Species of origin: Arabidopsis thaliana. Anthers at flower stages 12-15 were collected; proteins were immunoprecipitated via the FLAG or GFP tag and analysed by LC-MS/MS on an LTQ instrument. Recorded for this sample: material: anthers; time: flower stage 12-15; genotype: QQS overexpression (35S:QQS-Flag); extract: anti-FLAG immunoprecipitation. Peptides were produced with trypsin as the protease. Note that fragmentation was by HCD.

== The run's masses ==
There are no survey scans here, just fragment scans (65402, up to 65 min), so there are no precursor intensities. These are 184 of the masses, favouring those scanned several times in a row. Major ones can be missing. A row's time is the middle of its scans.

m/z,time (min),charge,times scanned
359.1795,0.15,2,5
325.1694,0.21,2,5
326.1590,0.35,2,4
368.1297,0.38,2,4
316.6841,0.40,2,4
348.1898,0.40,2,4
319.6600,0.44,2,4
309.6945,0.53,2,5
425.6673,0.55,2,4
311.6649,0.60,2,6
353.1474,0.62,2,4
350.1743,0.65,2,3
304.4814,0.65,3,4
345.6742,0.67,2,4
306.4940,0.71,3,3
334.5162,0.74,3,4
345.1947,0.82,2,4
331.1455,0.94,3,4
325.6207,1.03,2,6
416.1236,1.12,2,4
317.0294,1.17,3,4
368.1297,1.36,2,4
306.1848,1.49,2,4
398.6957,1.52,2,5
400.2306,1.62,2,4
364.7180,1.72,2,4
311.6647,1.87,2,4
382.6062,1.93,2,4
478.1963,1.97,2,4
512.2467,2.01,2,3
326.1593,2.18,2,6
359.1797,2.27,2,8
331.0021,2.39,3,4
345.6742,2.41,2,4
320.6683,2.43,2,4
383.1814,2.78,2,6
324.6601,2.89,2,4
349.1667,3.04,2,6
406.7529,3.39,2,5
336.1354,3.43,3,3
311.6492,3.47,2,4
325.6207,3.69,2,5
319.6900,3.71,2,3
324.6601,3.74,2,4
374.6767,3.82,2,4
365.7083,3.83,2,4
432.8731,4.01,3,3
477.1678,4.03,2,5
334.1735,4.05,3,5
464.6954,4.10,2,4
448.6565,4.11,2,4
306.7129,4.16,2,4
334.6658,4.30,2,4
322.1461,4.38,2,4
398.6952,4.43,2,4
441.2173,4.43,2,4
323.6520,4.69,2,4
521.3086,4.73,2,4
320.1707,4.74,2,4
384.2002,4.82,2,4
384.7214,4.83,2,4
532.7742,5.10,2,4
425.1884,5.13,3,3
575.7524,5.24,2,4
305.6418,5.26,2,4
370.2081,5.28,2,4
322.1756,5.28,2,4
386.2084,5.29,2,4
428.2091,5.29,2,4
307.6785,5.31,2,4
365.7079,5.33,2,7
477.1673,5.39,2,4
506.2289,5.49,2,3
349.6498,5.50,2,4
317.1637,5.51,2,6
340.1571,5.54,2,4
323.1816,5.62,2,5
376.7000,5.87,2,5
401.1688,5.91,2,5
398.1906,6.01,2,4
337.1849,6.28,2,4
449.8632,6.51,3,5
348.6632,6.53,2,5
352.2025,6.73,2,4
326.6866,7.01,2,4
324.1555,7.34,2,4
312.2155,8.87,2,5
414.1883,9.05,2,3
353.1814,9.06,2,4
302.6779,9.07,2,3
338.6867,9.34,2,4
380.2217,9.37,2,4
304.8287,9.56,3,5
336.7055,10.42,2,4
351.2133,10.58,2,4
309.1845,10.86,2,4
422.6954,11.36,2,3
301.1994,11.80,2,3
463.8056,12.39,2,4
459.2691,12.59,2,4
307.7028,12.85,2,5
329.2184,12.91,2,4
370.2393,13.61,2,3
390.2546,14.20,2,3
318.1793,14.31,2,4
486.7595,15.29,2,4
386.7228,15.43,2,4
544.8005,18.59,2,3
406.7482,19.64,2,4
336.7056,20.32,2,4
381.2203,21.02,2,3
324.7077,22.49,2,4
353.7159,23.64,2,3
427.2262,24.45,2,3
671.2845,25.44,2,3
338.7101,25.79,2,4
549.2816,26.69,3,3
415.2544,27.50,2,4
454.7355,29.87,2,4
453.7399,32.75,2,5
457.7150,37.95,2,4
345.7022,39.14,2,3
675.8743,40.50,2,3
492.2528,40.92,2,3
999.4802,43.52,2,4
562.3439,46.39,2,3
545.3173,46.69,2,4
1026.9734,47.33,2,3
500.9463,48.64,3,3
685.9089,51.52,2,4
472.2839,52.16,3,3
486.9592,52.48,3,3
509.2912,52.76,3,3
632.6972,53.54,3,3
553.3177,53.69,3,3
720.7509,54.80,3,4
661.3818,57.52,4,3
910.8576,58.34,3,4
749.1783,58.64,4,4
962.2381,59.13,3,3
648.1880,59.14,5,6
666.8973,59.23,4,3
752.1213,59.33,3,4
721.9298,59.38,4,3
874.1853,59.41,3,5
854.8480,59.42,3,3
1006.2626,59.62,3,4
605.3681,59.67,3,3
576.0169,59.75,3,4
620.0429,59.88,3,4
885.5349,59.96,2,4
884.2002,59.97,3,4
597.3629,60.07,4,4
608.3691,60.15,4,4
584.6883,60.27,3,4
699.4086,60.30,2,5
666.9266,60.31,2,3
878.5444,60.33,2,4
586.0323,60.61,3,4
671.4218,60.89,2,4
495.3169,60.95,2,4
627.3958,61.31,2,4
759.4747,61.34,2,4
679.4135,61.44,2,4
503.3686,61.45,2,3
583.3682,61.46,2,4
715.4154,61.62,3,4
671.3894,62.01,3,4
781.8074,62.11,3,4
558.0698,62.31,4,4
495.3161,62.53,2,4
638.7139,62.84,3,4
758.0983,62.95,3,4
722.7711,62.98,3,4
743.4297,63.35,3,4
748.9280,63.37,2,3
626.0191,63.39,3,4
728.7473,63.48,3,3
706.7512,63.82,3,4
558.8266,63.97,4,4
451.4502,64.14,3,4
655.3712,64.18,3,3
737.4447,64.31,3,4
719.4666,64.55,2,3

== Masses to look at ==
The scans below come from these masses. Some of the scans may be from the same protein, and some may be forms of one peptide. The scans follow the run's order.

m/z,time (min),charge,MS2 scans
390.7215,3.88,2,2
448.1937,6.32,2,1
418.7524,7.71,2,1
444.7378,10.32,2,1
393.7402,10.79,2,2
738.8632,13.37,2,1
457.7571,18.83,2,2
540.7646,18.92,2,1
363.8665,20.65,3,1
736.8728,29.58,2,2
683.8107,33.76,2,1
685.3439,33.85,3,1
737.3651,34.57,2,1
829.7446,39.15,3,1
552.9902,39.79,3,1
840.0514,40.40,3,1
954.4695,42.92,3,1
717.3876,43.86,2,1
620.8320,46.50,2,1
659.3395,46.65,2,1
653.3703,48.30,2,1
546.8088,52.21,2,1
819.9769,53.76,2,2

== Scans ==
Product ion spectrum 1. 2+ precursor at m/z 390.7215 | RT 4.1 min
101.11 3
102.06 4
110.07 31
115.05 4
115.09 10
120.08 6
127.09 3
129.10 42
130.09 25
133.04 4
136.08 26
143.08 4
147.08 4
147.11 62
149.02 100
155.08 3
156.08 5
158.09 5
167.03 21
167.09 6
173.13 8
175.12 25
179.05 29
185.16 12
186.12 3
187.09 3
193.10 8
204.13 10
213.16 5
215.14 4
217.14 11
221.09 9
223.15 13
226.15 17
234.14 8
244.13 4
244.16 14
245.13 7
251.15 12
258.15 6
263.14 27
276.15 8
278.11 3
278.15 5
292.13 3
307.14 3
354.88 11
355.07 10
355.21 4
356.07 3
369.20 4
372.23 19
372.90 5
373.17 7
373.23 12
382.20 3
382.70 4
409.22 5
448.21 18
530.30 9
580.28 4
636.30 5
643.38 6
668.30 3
Labelled peaks: {"101.11": "imm. K", "110.07": "imm. H", "129.10": "y1-H2O", "130.09": "y1-NH3", "147.11": "y1", "186.12": "y2-H2O", "204.13": "y2", "223.15": "a2", "251.15": "b2", "258.15": "y3-NH3", "409.22": "b4", "530.30": "y6", "643.38": "y7"}
Candidate sequences:
- HLASPAGK - 99%
From: NADPH--cytochrome P450 reductase 2 (ATR2, Q9SUM3)

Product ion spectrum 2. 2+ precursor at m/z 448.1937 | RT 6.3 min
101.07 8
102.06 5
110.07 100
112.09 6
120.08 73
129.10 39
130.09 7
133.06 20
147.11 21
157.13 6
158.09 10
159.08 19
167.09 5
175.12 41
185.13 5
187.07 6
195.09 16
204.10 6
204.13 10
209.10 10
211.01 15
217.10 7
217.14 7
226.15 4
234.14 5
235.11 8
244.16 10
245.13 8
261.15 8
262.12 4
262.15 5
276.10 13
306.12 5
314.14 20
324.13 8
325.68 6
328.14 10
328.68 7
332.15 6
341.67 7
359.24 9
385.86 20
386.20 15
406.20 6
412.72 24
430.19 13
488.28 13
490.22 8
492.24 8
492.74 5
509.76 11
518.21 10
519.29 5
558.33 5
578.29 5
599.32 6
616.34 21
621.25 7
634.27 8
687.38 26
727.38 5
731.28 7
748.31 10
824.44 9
Labelled peaks: {"102.06": "imm. E", "120.08": "imm. F", "129.10": "y1-H2O", "130.09": "y1-NH3", "147.11": "y1", "261.15": "y2", "262.12": "b2", "634.27": "y5", "731.28": "y6-NH3", "748.31": "y6"}
Candidate sequences:
- FNDEENK - 90%
From: Eukaryotic translation initiation factor 3 subunit G (EIF3G1, F4J6A1)
Probable second peptide in the scan: DAHGHHAQEALR (3+), giving y1 175.12, b2 187.07, b3 324.13, y3 359.24, y4 488.28, b5 518.21, y5 616.34, y6 687.38

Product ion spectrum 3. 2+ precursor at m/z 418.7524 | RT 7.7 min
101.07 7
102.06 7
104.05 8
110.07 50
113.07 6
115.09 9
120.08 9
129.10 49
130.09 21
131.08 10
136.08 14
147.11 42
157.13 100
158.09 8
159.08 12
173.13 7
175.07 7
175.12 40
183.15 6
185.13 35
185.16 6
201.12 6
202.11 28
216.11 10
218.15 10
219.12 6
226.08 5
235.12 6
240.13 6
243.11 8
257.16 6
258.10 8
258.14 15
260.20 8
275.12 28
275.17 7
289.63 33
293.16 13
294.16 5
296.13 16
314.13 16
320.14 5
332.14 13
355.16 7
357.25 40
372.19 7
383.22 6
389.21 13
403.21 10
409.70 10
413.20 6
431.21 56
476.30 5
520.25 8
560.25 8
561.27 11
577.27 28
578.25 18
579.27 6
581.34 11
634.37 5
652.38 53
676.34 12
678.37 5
Labelled peaks: {"110.07": "imm. H", "129.10": "y1-H2O", "130.09": "y1-NH3", "147.11": "y1", "157.13": "a2", "185.13": "b2", "260.20": "y2", "296.13": "int(ASH)", "357.25": "y3", "476.30": "y4-H2O", "581.34": "y5", "634.37": "y6-H2O", "652.38": "y6"}
Candidate sequences:
- ALASHPIK - 98%
From: Putative 4-hydroxy-4-methyl-2-oxoglutarate aldolase 2 (At5g16450, Q9FFE0) (or a close relative)
Probable second peptide in the scan: HHGVM[+15.9949]VGMNQK (3+), giving b2 275.12, y2 275.17, b3 332.14, y3 389.21, b4 431.21, y4 520.25, y5 577.27, b5 578.25, y6 676.34

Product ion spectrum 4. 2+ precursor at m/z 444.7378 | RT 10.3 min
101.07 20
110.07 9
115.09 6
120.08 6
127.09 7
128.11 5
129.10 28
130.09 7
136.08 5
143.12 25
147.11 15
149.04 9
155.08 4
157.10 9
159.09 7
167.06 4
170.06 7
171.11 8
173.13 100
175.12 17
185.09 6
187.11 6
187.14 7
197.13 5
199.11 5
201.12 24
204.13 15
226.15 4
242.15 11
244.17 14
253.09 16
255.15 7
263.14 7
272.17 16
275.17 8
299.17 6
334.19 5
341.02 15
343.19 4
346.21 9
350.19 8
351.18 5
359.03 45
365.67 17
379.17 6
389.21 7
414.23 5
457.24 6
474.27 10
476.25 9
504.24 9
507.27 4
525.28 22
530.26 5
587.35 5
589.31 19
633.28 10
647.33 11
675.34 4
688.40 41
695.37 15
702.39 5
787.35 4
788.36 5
Labelled peaks: {"101.07": "imm. Q", "159.09": "imm. W", "175.12": "y1", "272.17": "a2", "589.31": "y5", "702.39": "y6"}
Candidate sequences:
- WIQQTGR - 75%
From: Phosphoribosylformylglycinamidine cyclo-ligase, chloroplastic (PUR5, Q05728), if the peptide is right
Probable second peptide in the scan: VGPEDVDR (2+), giving b2 157.10, y3 389.21, y4 504.24, y5 633.28, y7 787.35

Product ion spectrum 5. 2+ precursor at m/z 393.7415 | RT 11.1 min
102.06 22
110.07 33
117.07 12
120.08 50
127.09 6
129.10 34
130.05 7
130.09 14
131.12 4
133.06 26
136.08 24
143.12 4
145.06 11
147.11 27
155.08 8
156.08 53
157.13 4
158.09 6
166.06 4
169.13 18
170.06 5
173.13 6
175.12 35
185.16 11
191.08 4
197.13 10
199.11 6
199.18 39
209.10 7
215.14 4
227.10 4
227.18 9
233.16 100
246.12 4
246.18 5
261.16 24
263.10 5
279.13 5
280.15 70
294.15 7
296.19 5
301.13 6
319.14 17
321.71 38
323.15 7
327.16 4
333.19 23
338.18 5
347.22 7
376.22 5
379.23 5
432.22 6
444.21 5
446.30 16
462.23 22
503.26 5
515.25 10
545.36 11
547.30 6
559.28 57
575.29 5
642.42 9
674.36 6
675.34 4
Labelled peaks: {"117.07": "a2", "129.10": "y1-H2O", "130.09": "y1-NH3", "145.06": "b2", "147.11": "y1", "215.14": "y4-NH3 2+", "246.18": "y2", "321.71": "y6 2+", "347.22": "y3", "446.30": "y4", "545.36": "y5", "642.42": "y6"}
Candidate sequences:
- SGPVVTVK - 99%
From: Putative 4-hydroxy-4-methyl-2-oxoglutarate aldolase 2 (At5g16450, Q9FFE0) (or a close relative)

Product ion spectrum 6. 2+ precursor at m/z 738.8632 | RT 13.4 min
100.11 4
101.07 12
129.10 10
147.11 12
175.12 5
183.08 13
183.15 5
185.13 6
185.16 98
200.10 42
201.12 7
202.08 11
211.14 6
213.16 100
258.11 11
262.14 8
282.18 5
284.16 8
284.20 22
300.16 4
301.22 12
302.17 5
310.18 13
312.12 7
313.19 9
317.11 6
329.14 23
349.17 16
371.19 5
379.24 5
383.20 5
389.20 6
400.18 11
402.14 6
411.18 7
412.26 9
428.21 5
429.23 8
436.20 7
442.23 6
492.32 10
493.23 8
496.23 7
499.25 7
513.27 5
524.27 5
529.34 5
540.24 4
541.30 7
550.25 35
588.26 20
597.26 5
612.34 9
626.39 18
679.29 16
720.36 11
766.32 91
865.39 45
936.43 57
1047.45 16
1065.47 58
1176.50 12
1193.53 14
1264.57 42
Labelled peaks: {"101.07": "imm. Q", "129.10": "y1-H2O", "147.11": "y1", "185.13": "int(LA)", "185.16": "a2", "200.10": "int(AQ)", "202.08": "int(GGS)", "213.16": "b2", "258.11": "int(QE)", "262.14": "y2", "284.20": "b3", "313.19": "int(LAQ)", "329.14": "int(AQE)", "349.17": "y3", "400.18": "int(AQEA)", "412.26": "b4", "428.21": "int(QEAV)", "436.20": "y4", "442.23": "int(LAQE)", "493.23": "y5", "524.27": "b5-NH3", "541.30": "b5", "550.25": "y6", "588.26": "y12-H2O 2+", "597.26": "y12 2+", "612.34": "b6", "679.29": "y7", "766.32": "y8", "865.39": "y9", "936.43": "y10", "1047.45": "y11-H2O", "1065.47": "y11", "1176.50": "y12-NH3", "1193.53": "y12", "1264.57": "y13"}
Candidate sequences:
- VLAQEAVSEGGSSDK - 99%
From: UDP-glycosyltransferase 74E2 (UGT74E2, Q9SYK9) (or a close relative)

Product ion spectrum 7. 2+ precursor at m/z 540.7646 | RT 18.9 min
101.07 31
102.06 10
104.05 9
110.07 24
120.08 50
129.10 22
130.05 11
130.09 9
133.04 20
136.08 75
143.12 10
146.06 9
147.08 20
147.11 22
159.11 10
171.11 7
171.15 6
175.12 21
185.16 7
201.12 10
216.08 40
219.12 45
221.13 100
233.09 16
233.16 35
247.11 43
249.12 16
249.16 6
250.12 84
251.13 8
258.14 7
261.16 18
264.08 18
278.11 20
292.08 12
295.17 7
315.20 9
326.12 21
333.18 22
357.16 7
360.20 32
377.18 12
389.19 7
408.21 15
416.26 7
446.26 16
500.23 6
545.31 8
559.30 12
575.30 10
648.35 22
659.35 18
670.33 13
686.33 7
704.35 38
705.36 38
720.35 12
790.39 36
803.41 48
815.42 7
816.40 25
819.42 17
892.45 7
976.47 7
Labelled peaks: {"102.06": "imm. E", "129.10": "y1-H2O", "130.09": "y1-NH3", "136.08": "imm. Y", "147.11": "y1", "250.12": "a2", "258.14": "y2-H2O", "278.11": "b2", "333.18": "y3", "377.18": "b3", "446.26": "y4", "575.30": "y5", "686.33": "y6-H2O", "704.35": "y6", "803.41": "y7"}
Candidate sequences:
- NYVEEIGEK - 99%
From: UDP-glycosyltransferase 74E2 (UGT74E2, Q9SYK9)

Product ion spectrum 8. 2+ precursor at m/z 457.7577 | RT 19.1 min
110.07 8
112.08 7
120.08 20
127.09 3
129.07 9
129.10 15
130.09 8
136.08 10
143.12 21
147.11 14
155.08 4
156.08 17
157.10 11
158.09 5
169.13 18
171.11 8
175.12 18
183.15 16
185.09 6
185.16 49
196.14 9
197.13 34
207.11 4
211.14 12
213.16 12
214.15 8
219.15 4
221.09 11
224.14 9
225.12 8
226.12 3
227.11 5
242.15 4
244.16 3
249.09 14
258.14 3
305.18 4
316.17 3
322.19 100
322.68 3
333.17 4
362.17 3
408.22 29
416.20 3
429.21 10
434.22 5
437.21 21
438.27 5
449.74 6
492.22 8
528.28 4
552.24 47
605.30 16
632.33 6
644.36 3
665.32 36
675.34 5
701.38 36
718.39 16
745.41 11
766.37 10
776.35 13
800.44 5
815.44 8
Labelled peaks: {"129.10": "y1-H2O", "130.09": "y1-NH3", "147.11": "y1", "169.13": "a2", "197.13": "b2", "408.22": "y7 2+", "492.22": "y4", "605.30": "y5", "718.39": "y6", "815.44": "y7"}
Candidate sequences:
- VPLINC[+57.0215]AK - 90%
From: T-complex protein 1 subunit alpha (CCT1, P28769)
Probable second peptide in the scan: LVGPLESAK (2+), giving b2 213.16, y3 305.18, y4 434.22, y6 644.36, y7 701.38

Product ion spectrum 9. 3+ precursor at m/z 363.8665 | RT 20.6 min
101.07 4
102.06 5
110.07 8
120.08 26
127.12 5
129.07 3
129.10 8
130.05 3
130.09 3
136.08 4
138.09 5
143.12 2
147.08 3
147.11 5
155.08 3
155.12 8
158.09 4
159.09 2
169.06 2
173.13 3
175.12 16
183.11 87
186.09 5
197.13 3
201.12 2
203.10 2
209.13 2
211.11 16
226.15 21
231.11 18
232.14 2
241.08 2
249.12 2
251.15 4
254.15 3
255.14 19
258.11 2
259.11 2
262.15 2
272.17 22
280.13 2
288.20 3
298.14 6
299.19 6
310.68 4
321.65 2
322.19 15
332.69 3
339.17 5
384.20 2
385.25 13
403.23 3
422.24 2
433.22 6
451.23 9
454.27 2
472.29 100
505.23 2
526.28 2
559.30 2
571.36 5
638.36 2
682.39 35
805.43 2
Labelled peaks: {"101.07": "imm. Q", "110.07": "imm. H", "120.08": "imm. F", "129.10": "a2", "130.09": "y1-NH3", "138.09": "y2 2+", "147.11": "y1", "403.23": "y6 2+", "422.24": "y3", "559.30": "y4", "805.43": "y6"}
Candidate sequences:
- VGQFVHFQK - 60%
- TTQSSLLSPR - 5%
Another sequence also explains some of the peaks.
From: E3 ubiquitin-protein ligase KEG (KEG, Q9FY48), if the peptide is right

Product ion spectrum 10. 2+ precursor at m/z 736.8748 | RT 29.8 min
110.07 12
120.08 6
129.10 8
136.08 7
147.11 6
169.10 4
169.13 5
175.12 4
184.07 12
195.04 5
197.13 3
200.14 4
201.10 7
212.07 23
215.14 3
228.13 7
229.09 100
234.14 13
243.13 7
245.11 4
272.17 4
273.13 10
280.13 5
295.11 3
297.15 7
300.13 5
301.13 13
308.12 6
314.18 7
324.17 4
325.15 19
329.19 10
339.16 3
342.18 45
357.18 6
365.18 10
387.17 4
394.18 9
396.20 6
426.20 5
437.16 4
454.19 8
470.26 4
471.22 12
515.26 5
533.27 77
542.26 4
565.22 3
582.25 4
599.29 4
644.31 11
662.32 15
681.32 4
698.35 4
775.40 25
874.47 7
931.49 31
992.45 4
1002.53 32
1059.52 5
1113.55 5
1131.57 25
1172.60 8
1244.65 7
Labelled peaks: {"129.10": "y1-H2O", "147.11": "y1", "169.10": "int(PA)", "200.14": "int(NL-CO)", "201.10": "a2", "212.07": "b2-NH3", "215.14": "int(LE-CO)", "228.13": "int(NL)", "229.09": "b2", "234.14": "y2", "243.13": "int(LE)", "314.18": "a3", "324.17": "b3-H2O", "325.15": "b3-NH3", "339.16": "int(NLE-H2O)", "342.18": "b3", "357.18": "int(NLE)", "365.18": "y3", "387.17": "int(PAMS)", "454.19": "b4-NH3", "471.22": "b4", "515.26": "y5-H2O", "533.27": "y5", "542.26": "b5", "582.25": "b6-NH3", "644.31": "y6-H2O", "662.32": "y6", "681.32": "b7-NH3", "775.40": "y7", "874.47": "y8", "931.49": "y9", "1002.53": "y10", "1113.55": "y11-H2O", "1131.57": "y11", "1244.65": "y12"}
Candidate sequences:
- NNLEAGVIEPAMSK - 99%
From: T-complex protein 1 subunit alpha (CCT1, P28769)

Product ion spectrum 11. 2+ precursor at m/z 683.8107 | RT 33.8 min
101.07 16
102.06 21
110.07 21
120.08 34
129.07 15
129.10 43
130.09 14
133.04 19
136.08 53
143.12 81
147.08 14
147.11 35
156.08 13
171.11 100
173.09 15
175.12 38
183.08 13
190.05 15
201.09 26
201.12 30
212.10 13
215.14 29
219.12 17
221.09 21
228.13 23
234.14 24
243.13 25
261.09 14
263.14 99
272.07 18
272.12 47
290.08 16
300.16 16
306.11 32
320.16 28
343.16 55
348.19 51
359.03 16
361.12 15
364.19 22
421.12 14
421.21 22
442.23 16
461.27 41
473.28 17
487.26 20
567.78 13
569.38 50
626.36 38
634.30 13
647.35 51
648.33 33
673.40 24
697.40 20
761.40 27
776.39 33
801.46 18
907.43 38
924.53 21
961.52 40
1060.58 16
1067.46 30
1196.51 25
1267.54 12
Labelled peaks: {"102.06": "imm. E", "129.10": "y1-H2O", "130.09": "y1-NH3", "133.04": "imm. C(cam)", "143.12": "a2", "147.11": "y1", "171.11": "b2", "234.14": "y2", "300.16": "b3", "348.19": "y3", "361.12": "int(AEC[+57.0215])", "421.12": "int(EC[+57.0215]M)", "461.27": "y4", "647.35": "y5", "776.39": "y6", "907.43": "y7", "1067.46": "y8", "1196.51": "y9", "1267.54": "y10"}
Candidate sequences:
- VAEC[+57.0215]MEWLNSK - 99%
From: UDP-glycosyltransferase 74E2 (UGT74E2, Q9SYK9)

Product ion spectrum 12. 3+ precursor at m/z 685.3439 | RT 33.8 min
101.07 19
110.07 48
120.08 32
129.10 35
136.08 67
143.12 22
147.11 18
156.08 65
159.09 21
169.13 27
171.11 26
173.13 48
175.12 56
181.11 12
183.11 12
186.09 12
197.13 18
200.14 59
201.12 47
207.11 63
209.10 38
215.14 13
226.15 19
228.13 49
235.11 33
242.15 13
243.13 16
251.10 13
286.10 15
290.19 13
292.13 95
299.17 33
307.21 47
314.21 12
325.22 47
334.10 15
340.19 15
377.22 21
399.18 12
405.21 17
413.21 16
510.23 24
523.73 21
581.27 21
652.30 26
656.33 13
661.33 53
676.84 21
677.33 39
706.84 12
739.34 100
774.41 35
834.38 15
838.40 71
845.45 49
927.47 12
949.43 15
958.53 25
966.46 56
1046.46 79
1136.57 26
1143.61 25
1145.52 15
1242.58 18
Labelled peaks: {"101.07": "imm. Q", "110.07": "imm. H", "173.13": "a2", "175.12": "y1", "183.11": "b2-H2O", "201.12": "b2", "314.21": "b3", "656.33": "y5", "706.84": "y13 2+"}
Candidate sequences:
- SLLEAQNADGQSALHLAC[+57.0215]R - 90%
From: E3 ubiquitin-protein ligase KEG (KEG, Q9FY48)
Probable second peptide in the scan: SFGLQVSAAGYDR (2+), giving b2 235.11, b3 292.13, b4 405.21, y4 510.23, y5 581.27, y6 652.30, y7 739.34, y8 838.40, y9 966.46, y11 1136.57

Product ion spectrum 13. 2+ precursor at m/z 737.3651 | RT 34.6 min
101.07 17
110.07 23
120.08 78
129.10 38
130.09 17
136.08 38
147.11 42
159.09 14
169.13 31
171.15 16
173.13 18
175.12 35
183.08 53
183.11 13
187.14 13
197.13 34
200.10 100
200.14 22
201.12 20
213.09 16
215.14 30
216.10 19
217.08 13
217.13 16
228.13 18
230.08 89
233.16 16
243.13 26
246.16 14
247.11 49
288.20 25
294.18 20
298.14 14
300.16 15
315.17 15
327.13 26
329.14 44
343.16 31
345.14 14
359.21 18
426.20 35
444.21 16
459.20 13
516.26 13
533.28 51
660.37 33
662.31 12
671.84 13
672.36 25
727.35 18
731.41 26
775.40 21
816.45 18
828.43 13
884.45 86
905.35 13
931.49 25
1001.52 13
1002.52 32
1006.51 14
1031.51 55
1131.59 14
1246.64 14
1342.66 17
Compared with scan 10, the neutral mass is about 0.98 Da heavier. Shared peaks include that scan's y1, y5, y6, y7, y9 and y10. Moved by the same mass: that scan's b2 to 230.08, b3 to 343.16.
Labelled peaks: {"129.10": "y1-H2O", "130.09": "y1-NH3", "147.11": "y1", "228.13": "int(AGV)", "230.08": "b2", "298.14": "int(EPA)", "315.17": "a3", "343.16": "b3", "533.28": "y5", "662.31": "y6", "775.40": "y7", "931.49": "y9", "1002.52": "y10", "1342.66": "y13-NH3"}
Candidate sequences:
- NN[+0.9840]LEAGVIEPAMSK - 65%
- N[+0.9840]NLEAGVIEPAMSK - 30%
Positional isomers that this scan does not fully resolve.
From: T-complex protein 1 subunit alpha (CCT1, P28769)

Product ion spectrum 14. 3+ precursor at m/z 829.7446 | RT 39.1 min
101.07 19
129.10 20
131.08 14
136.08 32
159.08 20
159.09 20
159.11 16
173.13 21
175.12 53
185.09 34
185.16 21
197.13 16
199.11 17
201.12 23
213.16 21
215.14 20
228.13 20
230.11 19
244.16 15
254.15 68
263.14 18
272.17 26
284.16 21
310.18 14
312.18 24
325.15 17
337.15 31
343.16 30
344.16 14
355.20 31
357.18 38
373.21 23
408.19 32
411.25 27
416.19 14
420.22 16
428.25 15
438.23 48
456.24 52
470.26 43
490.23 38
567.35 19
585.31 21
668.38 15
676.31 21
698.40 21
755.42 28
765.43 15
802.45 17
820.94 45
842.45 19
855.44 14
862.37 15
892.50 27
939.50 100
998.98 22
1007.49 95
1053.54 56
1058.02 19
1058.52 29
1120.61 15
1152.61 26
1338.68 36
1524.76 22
Labelled peaks: {"101.07": "imm. Q", "131.08": "a2", "136.08": "imm. Y", "159.08": "b2", "159.09": "imm. W", "173.13": "int(SI-CO)", "175.12": "y1", "185.09": "int(PS)", "197.13": "int(IT-H2O)", "199.11": "int(TP)", "201.12": "int(SI)", "215.14": "int(IT)", "244.16": "a3", "254.15": "b3-H2O", "312.18": "y2", "325.15": "int(EVN-H2O)", "343.16": "int(EVN)", "355.20": "b4-H2O", "373.21": "b4", "411.25": "y3", "456.24": "b5-H2O", "470.26": "y9 2+", "490.23": "int(PTYQ)", "668.38": "y6", "676.31": "int(PTYQW)", "755.42": "y7", "842.45": "y8", "939.50": "y9", "998.98": "y18-NH3 2+", "1007.49": "y18 2+", "1053.54": "y10", "1058.02": "y19 2+", "1058.52": "y19 2+ 13C", "1152.61": "y11", "1338.68": "y13", "1524.76": "y14"}
Candidate sequences:
- ASITTPTYQWGEVNPSSTGVVHR - 99%
From: E3 ubiquitin-protein ligase KEG (KEG, Q9FY48)

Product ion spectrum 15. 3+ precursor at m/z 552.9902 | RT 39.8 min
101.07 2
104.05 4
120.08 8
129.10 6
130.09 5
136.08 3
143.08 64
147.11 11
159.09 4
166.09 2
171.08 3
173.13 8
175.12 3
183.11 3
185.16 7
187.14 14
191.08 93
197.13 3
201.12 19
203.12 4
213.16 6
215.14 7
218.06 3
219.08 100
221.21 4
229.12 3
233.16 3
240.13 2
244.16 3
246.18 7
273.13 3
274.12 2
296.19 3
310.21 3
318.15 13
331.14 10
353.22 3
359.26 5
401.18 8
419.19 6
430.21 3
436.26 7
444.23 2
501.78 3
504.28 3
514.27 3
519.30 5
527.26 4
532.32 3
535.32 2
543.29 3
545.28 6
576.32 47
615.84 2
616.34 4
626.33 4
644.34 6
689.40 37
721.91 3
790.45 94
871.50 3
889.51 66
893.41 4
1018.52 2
Labelled peaks: {"129.10": "y1-H2O", "130.09": "y1-NH3", "136.08": "imm. Y", "147.11": "y1", "187.14": "a2", "197.13": "b2-H2O", "215.14": "b2", "310.21": "b3-H2O", "504.28": "y4", "615.84": "y11 2+", "721.91": "y13 2+", "1018.52": "y9"}
Candidate sequences:
- LTLVLVSDKPSPPYK - 80%
- ITLVLVSDKPSPPYK - 10%
These differ only by I and L, which have the same mass.
From: UDP-glycosyltransferase 74E2 (UGT74E2, Q9SYK9) (or a close relative)

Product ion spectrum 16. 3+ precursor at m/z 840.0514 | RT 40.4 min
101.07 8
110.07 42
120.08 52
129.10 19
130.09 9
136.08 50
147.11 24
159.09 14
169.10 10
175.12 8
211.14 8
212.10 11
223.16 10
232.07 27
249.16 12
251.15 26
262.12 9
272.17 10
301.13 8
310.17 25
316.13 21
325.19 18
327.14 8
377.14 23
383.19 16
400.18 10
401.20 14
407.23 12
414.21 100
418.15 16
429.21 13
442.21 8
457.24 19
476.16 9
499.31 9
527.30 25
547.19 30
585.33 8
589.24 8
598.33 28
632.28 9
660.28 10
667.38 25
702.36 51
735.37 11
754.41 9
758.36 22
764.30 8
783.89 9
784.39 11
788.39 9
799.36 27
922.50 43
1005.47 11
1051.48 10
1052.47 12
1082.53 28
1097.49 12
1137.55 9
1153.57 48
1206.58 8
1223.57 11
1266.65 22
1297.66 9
Labelled peaks: {"101.07": "imm. Q", "110.07": "imm. H", "120.08": "imm. F", "129.10": "y1-H2O", "130.09": "y1-NH3", "136.08": "imm. Y", "147.11": "y1", "262.12": "b2", "310.17": "y2", "377.14": "b3", "407.23": "y3", "1005.47": "y8"}
Candidate sequences:
- FNDINMANGNGYTVFDAQHPYK picked at isotope +2 - 45%
- FNDINMANGN[+0.9840]GYTVFDAQHPYK picked at isotope +1 - 30%
Deamidation and a 13C precursor both add about 1 Da.
From: NADPH--cytochrome P450 reductase 2 (ATR2, Q9SUM3), if the peptide is right

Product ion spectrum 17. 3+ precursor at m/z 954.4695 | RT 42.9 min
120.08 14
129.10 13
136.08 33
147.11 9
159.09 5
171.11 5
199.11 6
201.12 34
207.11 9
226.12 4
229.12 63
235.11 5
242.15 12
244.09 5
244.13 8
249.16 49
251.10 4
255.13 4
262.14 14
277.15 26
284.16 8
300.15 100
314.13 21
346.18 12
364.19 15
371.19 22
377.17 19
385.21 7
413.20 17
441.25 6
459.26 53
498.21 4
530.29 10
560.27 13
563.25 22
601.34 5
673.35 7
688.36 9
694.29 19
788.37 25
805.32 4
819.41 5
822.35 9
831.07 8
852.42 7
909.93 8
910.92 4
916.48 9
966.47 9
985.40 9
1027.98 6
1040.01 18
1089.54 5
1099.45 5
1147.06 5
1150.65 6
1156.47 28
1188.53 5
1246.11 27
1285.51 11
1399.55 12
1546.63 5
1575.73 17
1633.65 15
Labelled peaks: {"120.08": "imm. F", "129.10": "y1-H2O", "147.11": "y1", "171.11": "int(PT-CO)", "199.11": "int(PT)", "201.12": "a2", "226.12": "int(APG)", "229.12": "b2", "244.13": "int(DK)", "300.15": "b3", "314.13": "int(PTD)", "371.19": "b4", "413.20": "int(PTDV)", "441.25": "y5-H2O", "459.26": "y5", "530.29": "y6", "560.27": "int(PTDVF)", "673.35": "int(PTDVFI)", "688.36": "y8", "788.37": "y17 2+", "819.41": "y9", "852.42": "y18 2+", "909.93": "y19 2+", "966.47": "y20 2+", "1040.01": "y21 2+", "1089.54": "y22 2+", "1147.06": "y23 2+", "1246.11": "y25 2+", "1575.73": "y17"}
Candidate sequences:
- DLAAPTDVFIDKPPTGESSTMSAAPGTGK - 99%
From: Eukaryotic translation initiation factor 3 subunit G (EIF3G1, F4J6A1)
Probable second peptide in the scan: IYSFNEGNYQMWDDK (2+), giving y2 262.14, b2 277.15, b3 364.19, y3 377.17, y4 563.25, y5 694.29, y6 822.35, y7 985.40, y8 1099.45, y9 1156.47, y10 1285.51, y11 1399.55, y12 1546.63, y13 1633.65

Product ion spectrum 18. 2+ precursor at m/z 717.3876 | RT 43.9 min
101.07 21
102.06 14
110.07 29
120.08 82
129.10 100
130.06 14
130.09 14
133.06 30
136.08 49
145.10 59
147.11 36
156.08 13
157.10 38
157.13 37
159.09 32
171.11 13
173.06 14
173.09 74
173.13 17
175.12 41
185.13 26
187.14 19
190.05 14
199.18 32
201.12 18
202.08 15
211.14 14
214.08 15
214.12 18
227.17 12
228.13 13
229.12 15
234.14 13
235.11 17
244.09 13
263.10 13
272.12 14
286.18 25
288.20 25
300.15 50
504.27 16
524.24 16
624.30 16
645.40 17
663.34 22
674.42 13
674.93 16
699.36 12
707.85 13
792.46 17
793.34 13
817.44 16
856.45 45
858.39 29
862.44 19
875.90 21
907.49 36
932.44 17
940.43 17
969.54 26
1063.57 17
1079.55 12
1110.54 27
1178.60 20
Labelled peaks: {"120.08": "imm. F", "129.10": "a2", "130.09": "y1-NH3", "147.11": "y1", "157.10": "b2", "272.12": "int(VDG)", "624.30": "b7-H2O", "645.40": "y7", "792.46": "y8", "907.49": "y9", "1063.57": "y11", "1178.60": "y12"}
Candidate sequences:
- GVVDGVDFGATGLVK - 99%
From: Probable amino-acid acetyltransferase NAGS1, chloroplastic (NAGS1, Q84JF4)

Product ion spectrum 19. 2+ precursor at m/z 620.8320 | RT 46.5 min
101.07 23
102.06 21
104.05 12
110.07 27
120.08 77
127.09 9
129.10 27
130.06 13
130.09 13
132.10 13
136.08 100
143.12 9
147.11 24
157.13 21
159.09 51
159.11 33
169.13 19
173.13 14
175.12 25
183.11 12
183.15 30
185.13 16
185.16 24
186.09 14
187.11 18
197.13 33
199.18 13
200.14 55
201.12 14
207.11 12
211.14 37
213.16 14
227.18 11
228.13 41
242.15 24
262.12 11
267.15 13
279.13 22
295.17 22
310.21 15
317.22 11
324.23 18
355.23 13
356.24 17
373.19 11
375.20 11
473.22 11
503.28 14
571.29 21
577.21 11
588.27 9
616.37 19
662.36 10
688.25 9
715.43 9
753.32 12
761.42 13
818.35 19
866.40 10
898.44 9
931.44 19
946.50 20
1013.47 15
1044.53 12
Labelled peaks: {"101.07": "imm. Q", "110.07": "imm. H", "120.08": "imm. F", "169.13": "a2", "197.13": "b2", "310.21": "b3", "324.23": "int(PLL)", "355.23": "int(LLQ)", "571.29": "y10 2+", "577.21": "y5", "688.25": "y6-NH3", "818.35": "y7", "931.44": "y8", "1044.53": "y9"}
Candidate sequences:
- VPLLLQC[+57.0215]GHGF - 75%
From: E3 ubiquitin-protein ligase KEG (KEG, Q9FY48), if the peptide is right

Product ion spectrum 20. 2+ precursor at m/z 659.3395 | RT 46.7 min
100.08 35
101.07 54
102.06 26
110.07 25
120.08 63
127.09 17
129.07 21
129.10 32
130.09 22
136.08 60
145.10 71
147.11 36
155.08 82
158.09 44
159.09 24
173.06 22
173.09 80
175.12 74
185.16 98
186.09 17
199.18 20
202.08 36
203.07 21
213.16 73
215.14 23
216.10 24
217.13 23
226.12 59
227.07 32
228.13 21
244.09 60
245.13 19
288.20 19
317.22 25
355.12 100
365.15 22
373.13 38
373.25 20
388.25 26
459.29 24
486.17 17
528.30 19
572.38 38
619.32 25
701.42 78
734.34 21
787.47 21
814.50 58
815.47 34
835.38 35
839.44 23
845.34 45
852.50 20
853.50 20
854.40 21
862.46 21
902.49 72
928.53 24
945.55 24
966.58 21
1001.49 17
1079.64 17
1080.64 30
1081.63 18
Labelled peaks: {"101.07": "imm. Q", "102.06": "a1", "129.10": "y1-H2O", "130.09": "y1-NH3", "147.11": "y1", "227.07": "b2-H2O", "317.22": "y3", "355.12": "b3-H2O", "373.13": "b3", "388.25": "y4", "459.29": "y5", "486.17": "b4-H2O", "528.30": "y10-H2O 2+", "572.38": "y6", "701.42": "y7", "814.50": "y8", "945.55": "y9"}
Candidate sequences:
- EDQMLELAAGLK - 99%
From: UDP-glycosyltransferase 74E2 (UGT74E2, Q9SYK9)

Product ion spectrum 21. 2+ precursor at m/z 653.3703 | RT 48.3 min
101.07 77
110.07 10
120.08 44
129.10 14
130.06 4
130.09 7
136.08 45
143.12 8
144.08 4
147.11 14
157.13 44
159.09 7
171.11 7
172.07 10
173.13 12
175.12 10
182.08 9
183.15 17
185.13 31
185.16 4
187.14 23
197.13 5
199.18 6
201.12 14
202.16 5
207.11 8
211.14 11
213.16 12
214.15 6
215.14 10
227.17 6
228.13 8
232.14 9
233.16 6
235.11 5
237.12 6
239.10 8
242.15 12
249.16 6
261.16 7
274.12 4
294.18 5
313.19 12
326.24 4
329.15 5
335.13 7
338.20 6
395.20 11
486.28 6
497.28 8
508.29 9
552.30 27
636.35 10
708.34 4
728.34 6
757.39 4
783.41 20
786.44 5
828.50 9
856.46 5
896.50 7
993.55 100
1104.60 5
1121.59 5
Labelled peaks: {"101.07": "imm. Q", "120.08": "imm. F", "136.08": "imm. Y", "157.13": "a2", "175.12": "y1", "183.15": "int(PI-CO)", "185.13": "b2", "211.14": "int(PI)", "214.15": "int(LQ-CO)", "232.14": "y2", "233.16": "int(IF-CO)", "242.15": "int(LQ)", "261.16": "int(IF)", "313.19": "b3", "395.20": "y3", "497.28": "y8 2+", "508.29": "y4", "636.35": "y5", "783.41": "y6", "896.50": "y7", "993.55": "y8"}
Candidate sequences:
- ALQPIFQIYGR - 99%
From: Putative 4-hydroxy-4-methyl-2-oxoglutarate aldolase 2 (At5g16450, Q9FFE0)

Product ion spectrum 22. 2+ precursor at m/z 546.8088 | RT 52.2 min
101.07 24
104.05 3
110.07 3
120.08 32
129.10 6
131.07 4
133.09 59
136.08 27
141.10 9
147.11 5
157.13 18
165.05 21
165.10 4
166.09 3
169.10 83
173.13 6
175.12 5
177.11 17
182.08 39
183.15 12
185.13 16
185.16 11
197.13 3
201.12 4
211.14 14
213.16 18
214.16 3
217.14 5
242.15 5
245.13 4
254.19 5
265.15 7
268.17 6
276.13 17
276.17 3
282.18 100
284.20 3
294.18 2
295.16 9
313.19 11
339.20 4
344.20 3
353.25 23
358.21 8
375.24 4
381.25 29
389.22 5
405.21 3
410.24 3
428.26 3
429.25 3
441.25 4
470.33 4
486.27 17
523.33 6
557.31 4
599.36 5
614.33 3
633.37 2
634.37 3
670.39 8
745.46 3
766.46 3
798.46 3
Against scan 21, this peptide measures about 213.12 Da lighter. Shared peaks include that scan's b2 and b3. Shifted by that mass: that scan's y3 to 182.08 (y1 here), y4 to 295.16 (y2 here).
Labelled peaks: {"101.07": "imm. Q", "120.08": "imm. F", "136.08": "imm. Y", "157.13": "a2", "182.08": "y1", "185.13": "b2", "295.16": "y2", "313.19": "b3", "339.20": "int(LQP)", "358.21": "int(PIF)", "389.22": "int(IFQ)", "405.21": "y3-H2O", "410.24": "b4", "486.27": "int(QPIF)", "523.33": "b5", "599.36": "int(PIFQI)", "670.39": "b6", "798.46": "b7"}
Candidate sequences:
- ALQPIFQIY - 99%
From: Putative 4-hydroxy-4-methyl-2-oxoglutarate aldolase 2 (At5g16450, Q9FFE0)

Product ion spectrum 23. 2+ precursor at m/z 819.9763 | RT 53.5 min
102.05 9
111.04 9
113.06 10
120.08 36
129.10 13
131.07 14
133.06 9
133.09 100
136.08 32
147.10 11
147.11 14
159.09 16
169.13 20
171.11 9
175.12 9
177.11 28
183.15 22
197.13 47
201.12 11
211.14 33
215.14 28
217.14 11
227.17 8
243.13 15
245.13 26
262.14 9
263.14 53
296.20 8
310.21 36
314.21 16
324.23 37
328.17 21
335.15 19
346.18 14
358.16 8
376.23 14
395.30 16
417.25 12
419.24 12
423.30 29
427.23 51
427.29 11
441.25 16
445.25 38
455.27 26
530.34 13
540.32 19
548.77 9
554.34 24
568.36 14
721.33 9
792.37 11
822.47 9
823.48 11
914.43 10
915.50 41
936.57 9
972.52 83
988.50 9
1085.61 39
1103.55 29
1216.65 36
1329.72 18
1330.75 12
Labelled peaks: {"120.08": "imm. F", "169.13": "a2", "175.12": "y1", "197.13": "b2", "310.21": "b3", "324.23": "int(PII)", "395.30": "a4", "419.24": "y3", "423.30": "b4", "455.27": "int(PIIM)", "554.34": "b5", "915.50": "y9", "972.52": "y10", "1085.61": "y11", "1216.65": "y12", "1329.72": "y13"}
Candidate sequences:
- VPIIMIGPGTGLAPFR - 99%
From: NADPH--cytochrome P450 reductase 2 (ATR2, Q9SUM3)

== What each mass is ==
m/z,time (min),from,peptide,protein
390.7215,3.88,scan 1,HLASPAGK,ATR2
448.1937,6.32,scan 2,FNDEENK,EIF3G1
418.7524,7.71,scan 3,ALASHPIK,At5g16450 (or a close relative)
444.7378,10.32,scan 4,WIQQTGR (uncertain),"PUR5, if the peptide is right"
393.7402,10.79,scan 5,SGPVVTVK,At5g16450 (or a close relative)
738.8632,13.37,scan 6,VLAQEAVSEGGSSDK,UGT74E2 (or a close relative)
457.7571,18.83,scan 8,VPLINC[+57.0215]AK,CCT1
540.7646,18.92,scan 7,NYVEEIGEK,UGT74E2
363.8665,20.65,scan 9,VGQFVHFQK (uncertain),"KEG, if the peptide is right"
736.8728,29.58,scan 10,NNLEAGVIEPAMSK,CCT1
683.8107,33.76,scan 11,VAEC[+57.0215]MEWLNSK,UGT74E2
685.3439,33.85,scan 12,SLLEAQNADGQSALHLAC[+57.0215]R,KEG
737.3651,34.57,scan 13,NN[+0.9840]LEAGVIEPAMSK (site uncertain),CCT1
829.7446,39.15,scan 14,ASITTPTYQWGEVNPSSTGVVHR,KEG
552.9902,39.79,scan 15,LTLVLVSDKPSPPYK (I or L uncertain),UGT74E2 (or a close relative)
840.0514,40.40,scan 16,FNDINMANGNGYTVFDAQHPYK picked at isotope +2 (only a guess),"ATR2, if the peptide is right"
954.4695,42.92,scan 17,DLAAPTDVFIDKPPTGESSTMSAAPGTGK,EIF3G1
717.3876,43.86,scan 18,GVVDGVDFGATGLVK,NAGS1
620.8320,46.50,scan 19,VPLLLQC[+57.0215]GHGF (uncertain),"KEG, if the peptide is right"
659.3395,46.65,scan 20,EDQMLELAAGLK,UGT74E2
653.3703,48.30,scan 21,ALQPIFQIYGR,At5g16450
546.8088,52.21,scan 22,ALQPIFQIY,At5g16450
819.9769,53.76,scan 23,VPIIMIGPGTGLAPFR,ATR2

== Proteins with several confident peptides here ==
- Scans 1 and 23: 2 peptides of NADPH--cytochrome P450 reductase 2 (ATR2, Q9SUM3). These scans cover residues 440-447 and 561-576 of its 711 residues. Scan 16 may belong here too.
- Scans 2 and 17: 2 peptides of Eukaryotic translation initiation factor 3 subunit G (EIF3G1, F4J6A1). These scans cover residues 48-54 and 184-212 of its 321 residues.
- Scans 3, 5, 21 and 22: 4 peptides of Putative 4-hydroxy-4-methyl-2-oxoglutarate aldolase 2 (At5g16450, Q9FFE0). These scans cover residues 24-34, 39-46 and 117-124 of its 166 residues. 2 of the peptides could also come from a close relative.
- Scans 6, 7, 11, 15 and 20: 5 peptides of UDP-glycosyltransferase 74E2 (UGT74E2, Q9SYK9). These scans cover residues 35-49, 257-267, 285-296, 317-325 and 429-443 of its 453 residues. 2 of the peptides could also come from a close relative.
- Scans 8, 10 and 13: 2 peptides of T-complex protein 1 subunit alpha (CCT1, P28769). These scans cover residues 149-156 and 500-513 of its 545 residues.
- Scans 12 and 14: 2 peptides of E3 ubiquitin-protein ligase KEG (KEG, Q9FY48). These scans cover residues 502-520 and 1508-1530 of its 1625 residues. Scans 9 and 19 may belong here too.